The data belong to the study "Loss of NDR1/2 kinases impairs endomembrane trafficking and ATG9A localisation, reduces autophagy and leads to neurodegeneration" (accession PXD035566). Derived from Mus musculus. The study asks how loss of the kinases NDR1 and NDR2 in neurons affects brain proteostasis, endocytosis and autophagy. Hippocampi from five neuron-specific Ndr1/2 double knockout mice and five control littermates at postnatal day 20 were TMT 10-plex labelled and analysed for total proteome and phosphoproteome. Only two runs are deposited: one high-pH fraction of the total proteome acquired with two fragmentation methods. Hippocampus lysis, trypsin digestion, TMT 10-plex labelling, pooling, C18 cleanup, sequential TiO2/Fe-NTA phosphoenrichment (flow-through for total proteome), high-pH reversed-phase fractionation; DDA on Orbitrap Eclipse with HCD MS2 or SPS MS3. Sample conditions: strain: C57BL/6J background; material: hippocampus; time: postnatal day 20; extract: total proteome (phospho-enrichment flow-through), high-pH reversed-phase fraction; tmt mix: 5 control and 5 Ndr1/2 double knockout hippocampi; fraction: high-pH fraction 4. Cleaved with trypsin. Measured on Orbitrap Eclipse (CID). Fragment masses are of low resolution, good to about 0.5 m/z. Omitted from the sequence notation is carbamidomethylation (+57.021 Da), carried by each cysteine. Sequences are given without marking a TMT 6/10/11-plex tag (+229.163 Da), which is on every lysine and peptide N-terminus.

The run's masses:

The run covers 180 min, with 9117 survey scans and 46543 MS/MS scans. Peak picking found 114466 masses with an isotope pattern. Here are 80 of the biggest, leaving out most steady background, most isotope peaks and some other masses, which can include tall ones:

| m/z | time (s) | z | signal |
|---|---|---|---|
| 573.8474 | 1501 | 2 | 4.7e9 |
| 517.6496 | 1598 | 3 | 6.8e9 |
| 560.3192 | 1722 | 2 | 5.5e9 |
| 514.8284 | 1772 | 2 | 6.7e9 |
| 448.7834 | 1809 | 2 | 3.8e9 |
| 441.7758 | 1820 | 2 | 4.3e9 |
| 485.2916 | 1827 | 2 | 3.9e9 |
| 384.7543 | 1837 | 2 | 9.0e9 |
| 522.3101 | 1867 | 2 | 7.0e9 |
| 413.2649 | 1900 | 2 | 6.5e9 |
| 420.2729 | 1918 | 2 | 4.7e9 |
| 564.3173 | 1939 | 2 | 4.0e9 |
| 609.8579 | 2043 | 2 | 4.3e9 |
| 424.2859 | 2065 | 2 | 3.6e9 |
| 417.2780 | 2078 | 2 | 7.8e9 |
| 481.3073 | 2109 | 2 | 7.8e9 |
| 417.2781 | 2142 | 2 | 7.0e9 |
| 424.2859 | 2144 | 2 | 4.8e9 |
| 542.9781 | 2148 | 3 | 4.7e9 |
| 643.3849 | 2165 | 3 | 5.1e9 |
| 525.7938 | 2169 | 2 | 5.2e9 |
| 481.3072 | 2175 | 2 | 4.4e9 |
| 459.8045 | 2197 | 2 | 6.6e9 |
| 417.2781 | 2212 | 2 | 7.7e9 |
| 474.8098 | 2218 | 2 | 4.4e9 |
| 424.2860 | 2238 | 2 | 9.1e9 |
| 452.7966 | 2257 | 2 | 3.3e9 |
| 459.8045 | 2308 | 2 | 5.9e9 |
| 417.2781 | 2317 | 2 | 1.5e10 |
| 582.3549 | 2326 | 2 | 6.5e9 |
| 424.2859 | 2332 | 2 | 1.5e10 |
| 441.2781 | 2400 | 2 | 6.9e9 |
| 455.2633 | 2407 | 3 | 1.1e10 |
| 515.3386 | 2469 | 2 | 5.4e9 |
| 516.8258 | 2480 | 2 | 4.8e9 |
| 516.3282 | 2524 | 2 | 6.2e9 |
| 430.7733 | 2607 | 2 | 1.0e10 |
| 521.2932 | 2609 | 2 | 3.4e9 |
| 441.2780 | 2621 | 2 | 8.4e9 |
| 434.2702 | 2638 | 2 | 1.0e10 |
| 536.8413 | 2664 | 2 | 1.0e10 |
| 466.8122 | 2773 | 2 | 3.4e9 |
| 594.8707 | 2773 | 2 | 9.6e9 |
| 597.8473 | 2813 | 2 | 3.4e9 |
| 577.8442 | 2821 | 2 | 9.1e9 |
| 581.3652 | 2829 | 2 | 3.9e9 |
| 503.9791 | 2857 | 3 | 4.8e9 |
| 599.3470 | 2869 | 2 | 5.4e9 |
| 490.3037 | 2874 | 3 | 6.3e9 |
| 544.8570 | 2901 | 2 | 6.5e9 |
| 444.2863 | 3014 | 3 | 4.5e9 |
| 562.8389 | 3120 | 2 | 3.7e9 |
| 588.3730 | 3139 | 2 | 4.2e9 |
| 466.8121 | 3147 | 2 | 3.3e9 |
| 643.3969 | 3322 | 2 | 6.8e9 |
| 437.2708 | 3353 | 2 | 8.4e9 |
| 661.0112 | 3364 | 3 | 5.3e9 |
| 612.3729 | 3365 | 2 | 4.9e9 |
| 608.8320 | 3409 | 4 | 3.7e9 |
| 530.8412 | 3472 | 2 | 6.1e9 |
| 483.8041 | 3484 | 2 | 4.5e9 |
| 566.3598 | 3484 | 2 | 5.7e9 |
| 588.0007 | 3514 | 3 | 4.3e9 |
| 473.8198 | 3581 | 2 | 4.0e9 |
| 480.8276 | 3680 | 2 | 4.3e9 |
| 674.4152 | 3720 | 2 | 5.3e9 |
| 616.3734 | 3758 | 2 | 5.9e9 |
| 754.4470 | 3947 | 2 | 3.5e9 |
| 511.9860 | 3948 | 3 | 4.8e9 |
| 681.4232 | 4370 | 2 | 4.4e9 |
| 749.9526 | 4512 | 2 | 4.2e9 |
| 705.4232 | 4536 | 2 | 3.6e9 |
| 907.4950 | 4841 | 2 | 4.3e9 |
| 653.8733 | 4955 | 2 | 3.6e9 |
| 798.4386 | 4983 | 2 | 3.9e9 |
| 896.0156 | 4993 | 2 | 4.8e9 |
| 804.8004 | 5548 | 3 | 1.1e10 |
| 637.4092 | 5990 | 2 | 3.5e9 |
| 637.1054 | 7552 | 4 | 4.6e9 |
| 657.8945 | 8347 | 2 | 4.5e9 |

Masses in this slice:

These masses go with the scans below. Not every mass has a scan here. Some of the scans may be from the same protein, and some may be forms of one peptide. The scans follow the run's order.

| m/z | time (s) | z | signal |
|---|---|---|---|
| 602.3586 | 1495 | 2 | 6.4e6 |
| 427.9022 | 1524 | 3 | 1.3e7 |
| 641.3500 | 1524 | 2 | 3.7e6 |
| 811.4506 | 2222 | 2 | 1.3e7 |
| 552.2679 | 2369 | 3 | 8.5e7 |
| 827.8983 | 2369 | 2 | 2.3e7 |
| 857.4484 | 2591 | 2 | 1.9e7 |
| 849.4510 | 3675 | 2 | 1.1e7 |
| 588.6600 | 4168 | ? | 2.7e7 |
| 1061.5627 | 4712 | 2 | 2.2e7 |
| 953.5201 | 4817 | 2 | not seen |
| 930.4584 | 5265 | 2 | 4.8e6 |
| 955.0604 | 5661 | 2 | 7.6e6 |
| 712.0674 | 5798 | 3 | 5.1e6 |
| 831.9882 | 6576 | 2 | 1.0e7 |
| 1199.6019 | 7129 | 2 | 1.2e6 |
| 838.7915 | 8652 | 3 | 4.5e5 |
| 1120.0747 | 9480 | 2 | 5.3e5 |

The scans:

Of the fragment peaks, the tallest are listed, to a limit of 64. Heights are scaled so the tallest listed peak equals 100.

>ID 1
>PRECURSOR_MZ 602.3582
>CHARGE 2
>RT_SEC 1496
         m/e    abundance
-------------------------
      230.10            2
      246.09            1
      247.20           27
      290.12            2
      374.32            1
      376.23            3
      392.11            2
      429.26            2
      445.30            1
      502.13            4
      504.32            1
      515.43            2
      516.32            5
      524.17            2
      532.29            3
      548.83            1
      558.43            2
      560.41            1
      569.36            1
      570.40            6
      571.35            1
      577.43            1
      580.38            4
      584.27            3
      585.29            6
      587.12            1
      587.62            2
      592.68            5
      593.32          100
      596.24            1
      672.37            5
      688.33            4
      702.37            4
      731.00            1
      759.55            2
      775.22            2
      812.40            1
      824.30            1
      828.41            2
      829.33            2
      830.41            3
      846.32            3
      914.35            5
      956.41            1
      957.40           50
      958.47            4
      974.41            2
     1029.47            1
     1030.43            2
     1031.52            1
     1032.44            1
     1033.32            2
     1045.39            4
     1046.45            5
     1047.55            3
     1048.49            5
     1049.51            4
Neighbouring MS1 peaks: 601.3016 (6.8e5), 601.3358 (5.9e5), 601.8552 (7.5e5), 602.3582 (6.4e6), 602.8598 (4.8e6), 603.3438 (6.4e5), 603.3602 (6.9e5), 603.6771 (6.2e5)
Peaks accounted for: y(1) +K at 376.23, y(4) +P[+15.9949]AQ at 688.33, y(6) +AS at 846.32, b(4) at 516.32, a(6) at 672.37, parent-H2O²⁺ at 593.32
Interpretation: GAASP[+15.9949]AQK
Posterior probability: 0.25
From: Microtubule-associated protein tau (Mapt, P10637), if the peptide is right

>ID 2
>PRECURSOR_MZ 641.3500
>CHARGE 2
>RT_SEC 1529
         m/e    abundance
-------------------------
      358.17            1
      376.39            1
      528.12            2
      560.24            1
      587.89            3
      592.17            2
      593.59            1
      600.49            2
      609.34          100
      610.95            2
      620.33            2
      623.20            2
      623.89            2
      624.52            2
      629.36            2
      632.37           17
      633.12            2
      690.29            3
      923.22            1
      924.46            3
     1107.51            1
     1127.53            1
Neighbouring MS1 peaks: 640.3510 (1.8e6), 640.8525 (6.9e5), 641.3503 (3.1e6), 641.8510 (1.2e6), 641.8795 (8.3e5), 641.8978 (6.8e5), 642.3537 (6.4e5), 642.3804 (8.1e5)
Peaks accounted for: y(6) at 690.29, b(8) at 1107.51, parent-H2O²⁺ at 632.37, parent-NH3²⁺ at 633.12
Interpretation: SM[+15.9949]QPPAHLR
Posterior probability: 0.90
From: LIM zinc-binding domain-containing Nebulette (Nebl, Q9DC07)

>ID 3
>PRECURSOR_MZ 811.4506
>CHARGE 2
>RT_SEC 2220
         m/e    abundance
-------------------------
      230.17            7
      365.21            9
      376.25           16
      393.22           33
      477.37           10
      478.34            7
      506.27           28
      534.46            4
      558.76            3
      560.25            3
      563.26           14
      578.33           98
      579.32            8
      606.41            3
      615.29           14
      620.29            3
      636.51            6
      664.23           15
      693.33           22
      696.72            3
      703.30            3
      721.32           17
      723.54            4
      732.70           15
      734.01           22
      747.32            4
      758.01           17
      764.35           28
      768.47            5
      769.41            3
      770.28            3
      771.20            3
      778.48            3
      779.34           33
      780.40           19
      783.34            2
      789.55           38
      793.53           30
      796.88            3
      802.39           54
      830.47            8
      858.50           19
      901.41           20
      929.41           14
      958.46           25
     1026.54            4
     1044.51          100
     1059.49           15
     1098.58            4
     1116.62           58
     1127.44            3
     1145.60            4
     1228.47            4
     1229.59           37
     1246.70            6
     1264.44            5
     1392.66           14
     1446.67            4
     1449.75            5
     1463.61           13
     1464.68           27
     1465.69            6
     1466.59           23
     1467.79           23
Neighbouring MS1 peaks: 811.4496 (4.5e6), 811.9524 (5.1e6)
Peaks accounted for: y(1) +K at 376.25, y(2) +T at 477.37, y(3) +T at 578.33, y(4) +D at 693.33, y(5) +A at 764.35, y(6) +H at 901.41, y(7) +G at 958.46, y(8) +T at 1059.49, y(9) +G at 1116.62, y(9)²⁺ at 558.76, y(10) +I at 1229.59, y(10)²⁺ at 615.29, b(1) +Y at 393.22, b(2) +I at 506.27, b(3) +G at 563.26, b(4) +T at 664.23, b(5) +G at 721.32, b(6) +H at 858.50, b(7) +A at 929.41, b(8) +D at 1044.51, b(9) +T at 1145.60, b(10) +T at 1246.70, y(3)-H2O at 560.25, y(5)-NH3 at 747.32, y(9)-H2O at 1098.58, y(10)-H2O²⁺ at 606.41, b(5)-H2O at 703.30, b(8)-H2O at 1026.54, b(9)-H2O at 1127.44, b(10)-H2O at 1228.47, a(1) at 365.21, a(6) at 830.47, parent-H2O²⁺ at 802.39, y(3)+i at 579.32
Interpretation: YIGTGHADTTK
Posterior probability: 0.99
From: Splicing factor 3B subunit 5 (Sf3b5, Q923D4)

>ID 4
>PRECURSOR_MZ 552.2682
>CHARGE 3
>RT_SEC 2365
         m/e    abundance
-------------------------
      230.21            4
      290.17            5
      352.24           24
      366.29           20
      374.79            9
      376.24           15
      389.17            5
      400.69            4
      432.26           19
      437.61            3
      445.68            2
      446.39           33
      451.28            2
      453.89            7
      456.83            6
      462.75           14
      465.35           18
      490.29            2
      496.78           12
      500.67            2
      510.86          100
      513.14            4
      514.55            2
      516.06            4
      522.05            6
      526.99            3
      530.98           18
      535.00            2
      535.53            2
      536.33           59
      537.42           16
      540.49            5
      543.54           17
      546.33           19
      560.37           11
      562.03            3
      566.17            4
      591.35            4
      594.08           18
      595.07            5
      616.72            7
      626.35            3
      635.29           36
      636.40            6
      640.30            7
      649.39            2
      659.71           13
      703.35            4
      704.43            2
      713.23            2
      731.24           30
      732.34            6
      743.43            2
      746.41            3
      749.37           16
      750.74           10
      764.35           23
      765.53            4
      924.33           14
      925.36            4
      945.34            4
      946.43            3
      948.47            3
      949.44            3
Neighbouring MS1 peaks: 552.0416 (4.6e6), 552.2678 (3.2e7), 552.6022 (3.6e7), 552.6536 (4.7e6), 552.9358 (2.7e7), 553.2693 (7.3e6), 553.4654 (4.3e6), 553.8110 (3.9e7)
Peaks accounted for: y(1) +K at 376.24, y(2) +C at 536.33, y(3) +V at 635.29, y(4) +E at 764.35, y(5) +C at 924.33, y(5)²⁺ at 462.75, b(3) +GCF at 594.08, b(4) +H at 731.24, b(4)²⁺ at 366.29, b(5)²⁺ +C at 446.39, b(6)²⁺ +E at 510.86, b(7)²⁺ +V at 560.37, b(8)²⁺ +C at 640.30, b(4)-H2O at 713.23, a(3) at 566.17, parent-H2O³⁺ at 546.33, y(2)+i at 537.42, b(3)+i at 595.07, y(3)+i at 636.40, b(4)+i at 732.34, y(4)+i at 765.53, y(5)+i at 925.36
Interpretation: GCFHCEVCK
Posterior probability: 0.99
From: LIM zinc-binding domain-containing Nebulette (Nebl, Q9DC07)

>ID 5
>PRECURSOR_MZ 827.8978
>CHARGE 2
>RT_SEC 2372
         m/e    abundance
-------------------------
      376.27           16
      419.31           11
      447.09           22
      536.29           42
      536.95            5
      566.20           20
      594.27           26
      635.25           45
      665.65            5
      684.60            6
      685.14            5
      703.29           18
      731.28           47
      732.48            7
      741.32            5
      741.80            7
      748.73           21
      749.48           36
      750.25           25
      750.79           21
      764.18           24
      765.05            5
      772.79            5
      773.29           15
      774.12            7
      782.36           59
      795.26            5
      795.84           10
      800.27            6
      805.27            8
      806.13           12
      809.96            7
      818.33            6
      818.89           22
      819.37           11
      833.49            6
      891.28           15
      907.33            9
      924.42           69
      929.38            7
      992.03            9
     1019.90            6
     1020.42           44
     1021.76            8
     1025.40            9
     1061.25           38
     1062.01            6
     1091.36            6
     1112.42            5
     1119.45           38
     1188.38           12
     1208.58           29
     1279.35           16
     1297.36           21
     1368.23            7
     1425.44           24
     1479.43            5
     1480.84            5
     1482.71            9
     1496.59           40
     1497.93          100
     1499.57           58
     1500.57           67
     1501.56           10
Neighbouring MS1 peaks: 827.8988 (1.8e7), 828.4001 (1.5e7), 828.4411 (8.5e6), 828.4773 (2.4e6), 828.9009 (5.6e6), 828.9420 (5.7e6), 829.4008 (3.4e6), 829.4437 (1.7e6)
The same neutral mass as scan 4, in a different charge state and at about the same time. Shared peaks include scan 4's b(3), b(4), y(1), y(2), y(3) and y(5).
Peaks accounted for: y(1) +K at 376.27, y(2) +C at 536.29, y(3) +V at 635.25, y(5) +CE at 924.42, y(7) +FH at 1208.58, b(2) +GC at 447.09, b(3) +F at 594.27, b(4) +H at 731.28, b(5) +C at 891.28, b(6) +E at 1020.42, b(7) +V at 1119.45, b(8) +C at 1279.35, y(5)-NH3 at 907.33, a(2) at 419.31, a(3) at 566.20, a(4) at 703.29, a(7) at 1091.36, parent-H2O²⁺ at 818.89, b(4)+i at 732.48
Interpretation: GCFHCEVCK
Posterior probability: 0.99
From: LIM zinc-binding domain-containing Nebulette (Nebl, Q9DC07)

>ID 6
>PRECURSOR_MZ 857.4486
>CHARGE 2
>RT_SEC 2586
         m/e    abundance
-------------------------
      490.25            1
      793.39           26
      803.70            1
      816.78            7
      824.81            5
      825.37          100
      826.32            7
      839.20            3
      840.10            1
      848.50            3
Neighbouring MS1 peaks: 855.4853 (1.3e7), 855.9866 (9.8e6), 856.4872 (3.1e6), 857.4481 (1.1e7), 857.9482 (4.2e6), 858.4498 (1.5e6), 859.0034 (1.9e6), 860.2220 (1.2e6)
Peaks accounted for: y(2) +NK at 490.25, parent-H2O²⁺ at 848.50
Interpretation: INGM[+15.9949]SM[+15.9949]ETVNK
Posterior probability: 0.60
From: Neural cell adhesion molecule L1 (L1cam, P11627), if the peptide is right

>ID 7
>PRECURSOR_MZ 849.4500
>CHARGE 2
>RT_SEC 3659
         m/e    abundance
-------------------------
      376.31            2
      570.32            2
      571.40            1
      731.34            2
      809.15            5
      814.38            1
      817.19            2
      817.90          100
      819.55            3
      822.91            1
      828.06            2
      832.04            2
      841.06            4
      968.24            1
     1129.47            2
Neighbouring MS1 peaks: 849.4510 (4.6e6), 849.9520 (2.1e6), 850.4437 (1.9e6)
Peaks accounted for: y(1) +K at 376.31, y(5) at 819.55, b(5)-NH3 at 731.34
Interpretation: INGM[+15.9949]SMETVNK
Posterior probability: 0.35
Could also be: INGMSM[+15.9949]ETVNK 0.25
The doubt is over which residue is modified.
From: Neural cell adhesion molecule L1 (L1cam, P11627), if the peptide is right

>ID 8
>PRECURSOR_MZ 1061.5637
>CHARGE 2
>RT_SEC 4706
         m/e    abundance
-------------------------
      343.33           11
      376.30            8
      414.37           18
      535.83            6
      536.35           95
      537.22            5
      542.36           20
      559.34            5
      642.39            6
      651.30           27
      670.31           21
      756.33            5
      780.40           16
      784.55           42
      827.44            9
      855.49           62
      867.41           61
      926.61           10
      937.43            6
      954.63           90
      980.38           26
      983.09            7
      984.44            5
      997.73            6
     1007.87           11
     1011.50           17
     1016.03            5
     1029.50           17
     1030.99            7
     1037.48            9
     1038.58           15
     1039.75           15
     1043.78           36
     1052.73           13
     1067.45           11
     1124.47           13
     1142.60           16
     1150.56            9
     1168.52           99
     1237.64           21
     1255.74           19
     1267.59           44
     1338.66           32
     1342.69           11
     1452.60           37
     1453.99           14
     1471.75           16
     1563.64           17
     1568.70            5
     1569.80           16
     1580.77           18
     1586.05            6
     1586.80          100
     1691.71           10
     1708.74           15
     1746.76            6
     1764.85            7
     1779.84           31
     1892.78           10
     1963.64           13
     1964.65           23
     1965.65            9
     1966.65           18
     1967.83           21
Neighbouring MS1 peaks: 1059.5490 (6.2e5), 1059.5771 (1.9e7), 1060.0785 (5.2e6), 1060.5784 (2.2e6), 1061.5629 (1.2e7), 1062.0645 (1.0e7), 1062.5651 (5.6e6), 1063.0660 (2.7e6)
Peaks accounted for: y(1) +K at 376.30, y(2) +C at 536.35, y(3) +D at 651.30, y(4) +E at 780.40, y(5) +S at 867.41, y(6) +L at 980.38, y(7) +S at 1067.45, y(8) +T at 1168.52, y(9) +V at 1267.59, y(10) +A at 1338.66, y(11) +N at 1452.60, y(12) +Q at 1580.77, y(13) +Q at 1708.74, y(14) +A at 1779.84, b(1) +L at 343.33, b(2) +A at 414.37, b(3) +Q at 542.36, b(4) +Q at 670.31, b(5) +N at 784.55, b(6) +A at 855.49, b(7) +V at 954.63, b(9) +TS at 1142.60, b(10) +L at 1255.74, b(11) +S at 1342.69, b(12) +E at 1471.75, b(13) +D at 1586.80, b(14) +C at 1746.76, y(8)-H2O at 1150.56, y(12)-NH3 at 1563.64, y(13)-NH3 at 1691.71, b(7)-NH3 at 937.43, b(8)-H2O at 1037.48, b(8)-NH3 at 1038.58, b(10)-H2O at 1237.64, b(13)-H2O at 1568.70, b(13)-NH3 at 1569.80, a(4) at 642.39, a(5) at 756.33, a(6) at 827.44, parent-H2O²⁺ at 1052.73, y(2)+i at 537.22
Interpretation: LAQQNAVTSLSEDCK
Posterior probability: 0.99
From: Protein-tyrosine kinase 2-beta (Ptk2b, Q9QVP9)

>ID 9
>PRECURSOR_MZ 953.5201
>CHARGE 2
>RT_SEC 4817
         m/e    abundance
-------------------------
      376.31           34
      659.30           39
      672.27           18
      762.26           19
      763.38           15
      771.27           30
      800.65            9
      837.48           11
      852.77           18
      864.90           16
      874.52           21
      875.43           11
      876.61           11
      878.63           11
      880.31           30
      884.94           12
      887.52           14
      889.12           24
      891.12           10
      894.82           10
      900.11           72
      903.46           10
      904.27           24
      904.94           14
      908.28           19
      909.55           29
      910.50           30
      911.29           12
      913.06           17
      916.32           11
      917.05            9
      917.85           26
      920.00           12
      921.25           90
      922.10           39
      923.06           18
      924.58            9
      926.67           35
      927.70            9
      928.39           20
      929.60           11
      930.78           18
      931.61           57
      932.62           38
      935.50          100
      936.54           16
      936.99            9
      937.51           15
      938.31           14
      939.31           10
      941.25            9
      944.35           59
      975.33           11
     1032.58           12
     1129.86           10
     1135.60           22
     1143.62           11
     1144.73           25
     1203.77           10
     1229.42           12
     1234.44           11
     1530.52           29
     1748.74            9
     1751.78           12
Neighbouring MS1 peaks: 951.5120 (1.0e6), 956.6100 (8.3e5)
Peaks accounted for: y(1) +K at 376.31, y(4) +PAD at 659.30, y(7) +GSA at 874.52, y(8) +T at 975.33, y(9) +C at 1135.60, y(10) +V at 1234.44, b(4) at 672.27, b(5) +V at 771.27, b(6) +C at 931.61, b(7) +T at 1032.58, a(6) at 903.46, parent-H2O²⁺ at 944.35, y(7)+i at 875.43, b(6)+i at 932.62
Interpretation: LETVVCTGSAPADK
Posterior probability: 0.90
From: Folliculin-interacting protein 1 (Fnip1, Q68FD7)

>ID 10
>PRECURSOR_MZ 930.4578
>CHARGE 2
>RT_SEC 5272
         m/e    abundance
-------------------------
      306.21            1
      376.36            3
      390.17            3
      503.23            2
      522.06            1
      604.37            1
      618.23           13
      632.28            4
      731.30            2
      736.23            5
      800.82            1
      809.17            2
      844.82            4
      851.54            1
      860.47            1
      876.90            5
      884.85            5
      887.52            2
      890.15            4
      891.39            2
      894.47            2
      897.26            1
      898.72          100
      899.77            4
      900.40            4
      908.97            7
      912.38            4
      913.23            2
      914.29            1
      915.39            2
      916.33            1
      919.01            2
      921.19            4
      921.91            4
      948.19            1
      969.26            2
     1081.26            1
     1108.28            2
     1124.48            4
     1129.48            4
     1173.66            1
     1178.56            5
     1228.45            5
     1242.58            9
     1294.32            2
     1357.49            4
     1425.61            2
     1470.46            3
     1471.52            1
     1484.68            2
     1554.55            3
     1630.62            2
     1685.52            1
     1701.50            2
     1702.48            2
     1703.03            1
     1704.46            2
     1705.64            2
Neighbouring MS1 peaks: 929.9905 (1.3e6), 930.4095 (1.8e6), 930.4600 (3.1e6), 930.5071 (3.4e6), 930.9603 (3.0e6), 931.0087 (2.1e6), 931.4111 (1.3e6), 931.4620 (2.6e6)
Peaks accounted for: y(1) +K at 376.36, y(4) +MND at 736.23, y(8) at 1242.58, y(9) +D at 1357.49, b(1) +C at 390.17, b(3) +LD at 618.23, b(7) at 1124.48, b(10) +MND at 1484.68
Interpretation: CLDPM[+15.9949]VYMNDK
Posterior probability: 0.95
From: Protein-tyrosine kinase 2-beta (Ptk2b, Q9QVP9)

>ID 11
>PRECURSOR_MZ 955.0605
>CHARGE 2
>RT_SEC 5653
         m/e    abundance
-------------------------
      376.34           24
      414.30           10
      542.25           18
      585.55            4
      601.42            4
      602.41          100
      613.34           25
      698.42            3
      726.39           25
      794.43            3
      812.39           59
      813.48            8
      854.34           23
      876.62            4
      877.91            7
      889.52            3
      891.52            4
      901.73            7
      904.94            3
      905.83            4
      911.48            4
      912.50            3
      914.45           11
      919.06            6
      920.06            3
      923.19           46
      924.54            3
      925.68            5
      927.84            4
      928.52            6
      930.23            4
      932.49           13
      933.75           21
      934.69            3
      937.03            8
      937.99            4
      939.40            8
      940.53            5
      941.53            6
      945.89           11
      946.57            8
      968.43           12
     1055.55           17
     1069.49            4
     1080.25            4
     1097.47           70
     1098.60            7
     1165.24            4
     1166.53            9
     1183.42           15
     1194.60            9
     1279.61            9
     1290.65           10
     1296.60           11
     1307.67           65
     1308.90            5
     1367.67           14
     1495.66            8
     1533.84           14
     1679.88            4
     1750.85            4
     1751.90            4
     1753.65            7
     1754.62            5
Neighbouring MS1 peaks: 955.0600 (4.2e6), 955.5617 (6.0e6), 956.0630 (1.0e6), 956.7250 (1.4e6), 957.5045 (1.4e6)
Peaks accounted for: y(1) +K at 376.34, y(3) +PE at 602.41, y(5) +PI at 812.39, y(6) +E at 941.53, y(7) +N at 1055.55, y(8) +Q at 1183.42, y(9) +L at 1296.60, y(10) +A at 1367.67, y(11) +Q at 1495.66, b(2) +AL at 414.30, b(3) +Q at 542.25, b(4) +A at 613.34, b(5) +L at 726.39, b(6) +Q at 854.34, b(7) +N at 968.43, b(8) +E at 1097.47, b(9) +P at 1194.60, b(10) +I at 1307.67, b(12) +PE at 1533.84, y(5)-H2O at 794.43, y(6)-NH3 at 924.54, b(10)-NH3 at 1290.65, a(8) at 1069.49, y(8)-NH3 or a(9) at 1166.53, y(9)-NH3 or a(10) at 1279.61, parent-H2O²⁺ at 945.89, y(5)+i at 813.48, b(8)+i at 1098.60
Interpretation: ALQALQNEPIPEK
Posterior probability: 0.99
From: Double-stranded RNA-binding protein Staufen homolog 2 (Stau2, Q8CJ67)

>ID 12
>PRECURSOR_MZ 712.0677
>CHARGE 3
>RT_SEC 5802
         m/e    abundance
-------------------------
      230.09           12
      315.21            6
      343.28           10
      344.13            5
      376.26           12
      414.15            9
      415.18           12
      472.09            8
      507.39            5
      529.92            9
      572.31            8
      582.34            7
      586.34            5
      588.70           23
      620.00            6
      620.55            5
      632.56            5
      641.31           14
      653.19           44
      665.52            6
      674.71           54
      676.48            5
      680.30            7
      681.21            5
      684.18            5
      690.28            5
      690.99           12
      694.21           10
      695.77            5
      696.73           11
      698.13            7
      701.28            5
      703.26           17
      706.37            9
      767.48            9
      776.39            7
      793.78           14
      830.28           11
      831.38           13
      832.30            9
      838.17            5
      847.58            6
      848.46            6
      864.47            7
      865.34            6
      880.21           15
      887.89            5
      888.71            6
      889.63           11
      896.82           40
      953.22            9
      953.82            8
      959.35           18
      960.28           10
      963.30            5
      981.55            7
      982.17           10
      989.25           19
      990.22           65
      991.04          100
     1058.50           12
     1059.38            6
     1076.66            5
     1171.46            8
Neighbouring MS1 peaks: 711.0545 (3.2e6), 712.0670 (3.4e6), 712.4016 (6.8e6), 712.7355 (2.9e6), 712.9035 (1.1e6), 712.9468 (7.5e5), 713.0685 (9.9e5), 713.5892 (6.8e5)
Peaks accounted for: y(1) +K at 376.26, y(6) at 864.47, y(8) +LV at 1076.66, y(9)²⁺ +V at 588.70, y(10)²⁺ +E at 653.19, y(12)²⁺ +ND at 767.48, y(14)²⁺ +EE at 896.82, b(1) +I at 343.28, b(2) +E at 472.09, b(5) +END at 830.28, b(6) +E at 959.35, b(7) +V at 1058.50, b(7)²⁺ at 529.92, b(8) +L at 1171.46, b(8)²⁺ at 586.34, b(14)²⁺ at 880.21, y(3)-NH3 at 572.31, y(5)-NH3 at 776.39, b(11)-H2O²⁺ at 690.99, a(1) at 315.21, parent-H2O³⁺ at 706.37, b(6)+i at 960.28, b(7)+i at 1059.38
Interpretation: IEENDEVLVAGFGRK
Posterior probability: 0.99
From: Small ribosomal subunit protein uS12 (Rps23, P62267)

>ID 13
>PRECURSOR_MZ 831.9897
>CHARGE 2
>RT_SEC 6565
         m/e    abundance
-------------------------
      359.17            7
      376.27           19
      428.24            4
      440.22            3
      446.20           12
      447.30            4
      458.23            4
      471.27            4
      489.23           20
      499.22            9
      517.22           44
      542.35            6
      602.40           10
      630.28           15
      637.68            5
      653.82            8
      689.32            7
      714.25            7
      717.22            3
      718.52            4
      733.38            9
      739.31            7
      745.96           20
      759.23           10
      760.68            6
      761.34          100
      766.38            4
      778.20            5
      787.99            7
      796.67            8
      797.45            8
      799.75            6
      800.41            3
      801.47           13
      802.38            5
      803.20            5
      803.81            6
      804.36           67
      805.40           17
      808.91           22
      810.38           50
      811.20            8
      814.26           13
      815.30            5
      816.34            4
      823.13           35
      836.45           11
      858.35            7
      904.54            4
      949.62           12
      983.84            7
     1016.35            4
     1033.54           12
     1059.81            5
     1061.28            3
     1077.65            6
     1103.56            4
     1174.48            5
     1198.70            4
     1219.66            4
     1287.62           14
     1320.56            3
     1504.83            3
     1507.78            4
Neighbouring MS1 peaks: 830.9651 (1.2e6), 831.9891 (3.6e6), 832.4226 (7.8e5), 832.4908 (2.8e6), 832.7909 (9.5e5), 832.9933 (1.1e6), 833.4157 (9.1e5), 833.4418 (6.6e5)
Peaks accounted for: y(1) +K at 376.27, y(5) at 718.52, y(6) +S at 805.40, y(7) +V at 904.54, y(8) +E at 1033.54, y(8)²⁺ at 517.22, y(10) +AD at 1219.66, b(4) at 630.28, b(5) +E at 759.23, b(6) +V at 858.35, b(9) +SAS at 1103.56, b(11) +LA at 1287.62, y(1)-NH3 at 359.17, y(3)-H2O at 542.35, b(10)-H2O at 1198.70, a(4) at 602.40, parent-H2O²⁺ at 823.13
Interpretation: TLADEVSASLAK
Posterior probability: 0.99
From: Microtubule-associated protein tau (Mapt, P10637)

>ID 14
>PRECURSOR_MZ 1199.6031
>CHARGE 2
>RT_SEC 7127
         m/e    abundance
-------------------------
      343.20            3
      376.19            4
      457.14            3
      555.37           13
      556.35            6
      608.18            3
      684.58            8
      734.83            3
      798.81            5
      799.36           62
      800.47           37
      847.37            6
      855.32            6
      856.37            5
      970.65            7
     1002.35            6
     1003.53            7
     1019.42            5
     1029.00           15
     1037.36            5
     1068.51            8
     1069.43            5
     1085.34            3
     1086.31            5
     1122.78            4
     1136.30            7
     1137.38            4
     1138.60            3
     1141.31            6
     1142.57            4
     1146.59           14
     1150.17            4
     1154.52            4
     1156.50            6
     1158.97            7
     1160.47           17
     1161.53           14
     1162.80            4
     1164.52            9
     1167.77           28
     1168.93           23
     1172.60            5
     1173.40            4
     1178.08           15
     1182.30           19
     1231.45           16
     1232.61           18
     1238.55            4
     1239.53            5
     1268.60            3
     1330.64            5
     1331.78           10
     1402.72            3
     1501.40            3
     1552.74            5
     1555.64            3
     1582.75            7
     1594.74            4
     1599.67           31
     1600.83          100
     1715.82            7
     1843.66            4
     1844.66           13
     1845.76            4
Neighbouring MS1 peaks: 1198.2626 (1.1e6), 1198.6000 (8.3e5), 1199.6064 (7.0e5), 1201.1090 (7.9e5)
Peaks accounted for: y(1) +K at 376.19, y(3) +TM at 608.18, y(5) +SC at 855.32, y(6) +F at 1002.35, y(8) +GT at 1160.47, y(9) +A at 1231.45, y(10) +V at 1330.64, y(13) +PTA at 1599.67, b(1) +L at 343.20, b(3) +PD at 555.37, b(5) +ED at 799.36, b(8) +PTA at 1068.51, b(9) +V at 1167.77, b(10) +A at 1238.55, y(8)-H2O at 1142.57, y(13)-NH3 at 1582.75, b(3)+i at 556.35, b(5)+i at 800.47, b(8)+i at 1069.43, y(8)+i at 1161.53, b(9)+i at 1168.93
Interpretation: LPDEDPTAVAGTFSCTMK
Posterior probability: 0.99
From: Coatomer subunit gamma-2 (Copg2, Q9QXK3)

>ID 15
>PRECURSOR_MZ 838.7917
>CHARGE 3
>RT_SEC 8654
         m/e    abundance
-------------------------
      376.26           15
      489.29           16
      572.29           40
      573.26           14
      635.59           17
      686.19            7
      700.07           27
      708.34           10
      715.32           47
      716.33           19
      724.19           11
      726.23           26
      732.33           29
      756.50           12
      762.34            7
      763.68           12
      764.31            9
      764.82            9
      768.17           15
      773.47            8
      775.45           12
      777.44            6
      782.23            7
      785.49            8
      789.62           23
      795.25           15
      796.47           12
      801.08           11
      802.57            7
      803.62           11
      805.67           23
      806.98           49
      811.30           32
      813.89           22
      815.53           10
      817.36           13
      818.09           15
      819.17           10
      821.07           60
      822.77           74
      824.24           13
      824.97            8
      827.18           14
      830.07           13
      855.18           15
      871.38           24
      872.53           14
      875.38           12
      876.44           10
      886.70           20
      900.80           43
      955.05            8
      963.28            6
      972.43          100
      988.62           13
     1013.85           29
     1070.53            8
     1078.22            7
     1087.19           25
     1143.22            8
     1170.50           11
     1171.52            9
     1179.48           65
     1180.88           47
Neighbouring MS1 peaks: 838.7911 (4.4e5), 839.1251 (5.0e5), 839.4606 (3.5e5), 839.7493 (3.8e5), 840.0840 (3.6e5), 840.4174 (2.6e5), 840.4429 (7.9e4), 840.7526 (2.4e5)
Peaks accounted for: y(1) +K at 376.26, y(2) +L at 489.29, y(4) +PE at 715.32, y(5) +C at 875.38, y(6) +L at 988.62, y(11)²⁺ at 822.77, y(14)²⁺ +ALD at 972.43, b(3) +LND at 572.29, b(5) +AL at 756.50, b(6) +D at 871.38, b(9)²⁺ +RLE at 635.59, b(10)²⁺ +E at 700.07, b(11)²⁺ +Q at 764.31, b(13)²⁺ +LC at 900.80, b(16)²⁺ +PEL at 1070.53, b(12)-H2O²⁺ at 811.30, b(3)+i at 573.26, y(4)+i at 716.33, b(6)+i at 872.53
Interpretation: LNDALDRLEEQLCPELK
Posterior probability: 0.99
From: Microtubule-actin crosslinking factor 1 (Macf1, F6YKN8)

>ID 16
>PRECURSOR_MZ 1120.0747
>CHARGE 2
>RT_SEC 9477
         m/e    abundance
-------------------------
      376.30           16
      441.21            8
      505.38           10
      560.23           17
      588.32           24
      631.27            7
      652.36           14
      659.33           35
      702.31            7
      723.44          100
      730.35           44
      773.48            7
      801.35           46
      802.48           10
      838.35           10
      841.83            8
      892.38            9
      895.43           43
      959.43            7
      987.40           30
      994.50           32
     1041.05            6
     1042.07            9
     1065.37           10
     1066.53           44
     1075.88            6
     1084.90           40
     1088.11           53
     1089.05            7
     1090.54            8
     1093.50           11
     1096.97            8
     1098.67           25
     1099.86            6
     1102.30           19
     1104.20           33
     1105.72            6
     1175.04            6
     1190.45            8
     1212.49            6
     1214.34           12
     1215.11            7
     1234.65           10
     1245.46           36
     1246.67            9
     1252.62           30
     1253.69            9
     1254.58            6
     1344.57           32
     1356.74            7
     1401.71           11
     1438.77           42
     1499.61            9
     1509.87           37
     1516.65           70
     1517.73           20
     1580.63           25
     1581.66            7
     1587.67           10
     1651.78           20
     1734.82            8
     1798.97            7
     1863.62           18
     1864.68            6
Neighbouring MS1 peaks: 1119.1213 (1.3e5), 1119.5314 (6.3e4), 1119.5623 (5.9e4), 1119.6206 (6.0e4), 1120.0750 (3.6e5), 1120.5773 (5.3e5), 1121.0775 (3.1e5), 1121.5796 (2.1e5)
Peaks accounted for: y(1) +K at 376.30, y(2) +E at 505.38, y(3) +F at 652.36, y(4) +A at 723.44, y(5) +D at 838.35, y(6) +G at 895.43, y(7) +V at 994.50, y(9) +EE at 1252.62, y(10) +W at 1438.77, y(11) +A at 1509.87, y(12) +A at 1580.63, y(13) +A at 1651.78, y(14) +F at 1798.97, b(2) +PN at 441.21, b(3) +F at 588.32, b(4) +A at 659.33, b(5) +A at 730.35, b(6) +A at 801.35, b(7) +W at 987.40, b(9) +EE at 1245.46, b(10) +V at 1344.57, b(11) +G at 1401.71, b(12) +D at 1516.65, b(13) +A at 1587.67, b(14) +F at 1734.82, b(15) +E at 1863.62, y(8)-H2O at 1105.72, y(9)-H2O at 1234.65, b(8)-H2O at 1098.67, b(12)-NH3 at 1499.61, a(3) at 560.23, a(4) at 631.27, a(5) at 702.31, a(6) at 773.48, a(7) at 959.43, b(6)+i at 802.48, b(8)-H2O+i at 1099.86, y(9)+i at 1253.69, b(12)+i at 1517.73, y(12)+i at 1581.66, b(15)+i at 1864.68
Interpretation: PNFAAAWEEVGDAFEK
Posterior probability: 0.99
From: Coatomer subunit gamma-2 (Copg2, Q9QXK3)

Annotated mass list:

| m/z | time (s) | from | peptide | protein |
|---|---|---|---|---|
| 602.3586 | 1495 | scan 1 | GAASP[+15.9949]AQK (only a guess) | Mapt, if the peptide is right |
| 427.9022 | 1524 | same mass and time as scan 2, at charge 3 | SM[+15.9949]QPPAHLR | Nebl |
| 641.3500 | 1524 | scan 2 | SM[+15.9949]QPPAHLR | Nebl |
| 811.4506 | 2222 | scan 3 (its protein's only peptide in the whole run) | YIGTGHADTTK | Sf3b5 (rests on one peptide) |
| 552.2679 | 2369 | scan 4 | GCFHCEVCK | Nebl |
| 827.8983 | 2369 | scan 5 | GCFHCEVCK | Nebl |
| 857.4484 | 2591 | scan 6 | INGM[+15.9949]SM[+15.9949]ETVNK (uncertain) | L1cam, if the peptide is right |
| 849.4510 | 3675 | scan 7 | INGM[+15.9949]SMETVNK (only a guess) | L1cam, if the peptide is right |
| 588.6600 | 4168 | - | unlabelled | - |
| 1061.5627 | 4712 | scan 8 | LAQQNAVTSLSEDCK | Ptk2b |
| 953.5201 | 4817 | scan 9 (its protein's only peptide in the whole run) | LETVVCTGSAPADK | Fnip1 (rests on one peptide) |
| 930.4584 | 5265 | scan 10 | CLDPM[+15.9949]VYMNDK | Ptk2b |
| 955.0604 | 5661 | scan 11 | ALQALQNEPIPEK | Stau2 |
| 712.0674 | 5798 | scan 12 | IEENDEVLVAGFGRK | Rps23 |
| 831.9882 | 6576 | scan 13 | TLADEVSASLAK | Mapt |
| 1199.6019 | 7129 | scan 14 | LPDEDPTAVAGTFSCTMK | Copg2 |
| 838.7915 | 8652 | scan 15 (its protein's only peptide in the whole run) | LNDALDRLEEQLCPELK | Macf1 (rests on one peptide) |
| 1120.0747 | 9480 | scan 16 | PNFAAAWEEVGDAFEK | Copg2 |

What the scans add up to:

- Scans 2, 4 and 5: 2 peptides of LIM zinc-binding domain-containing Nebulette (Nebl, Q9DC07). These scans cover residues 28-36 and 205-213 of its 270 residues.
- Scans 8 and 10: 2 peptides of Protein-tyrosine kinase 2-beta (Ptk2b, Q9QVP9). These scans cover residues 828-838 and 959-973 of its 1009 residues.
- Scans 14 and 16: 2 peptides of Coatomer subunit gamma-2 (Copg2, Q9QXK3). These scans cover residues 709-726 and 767-782 of its 871 residues.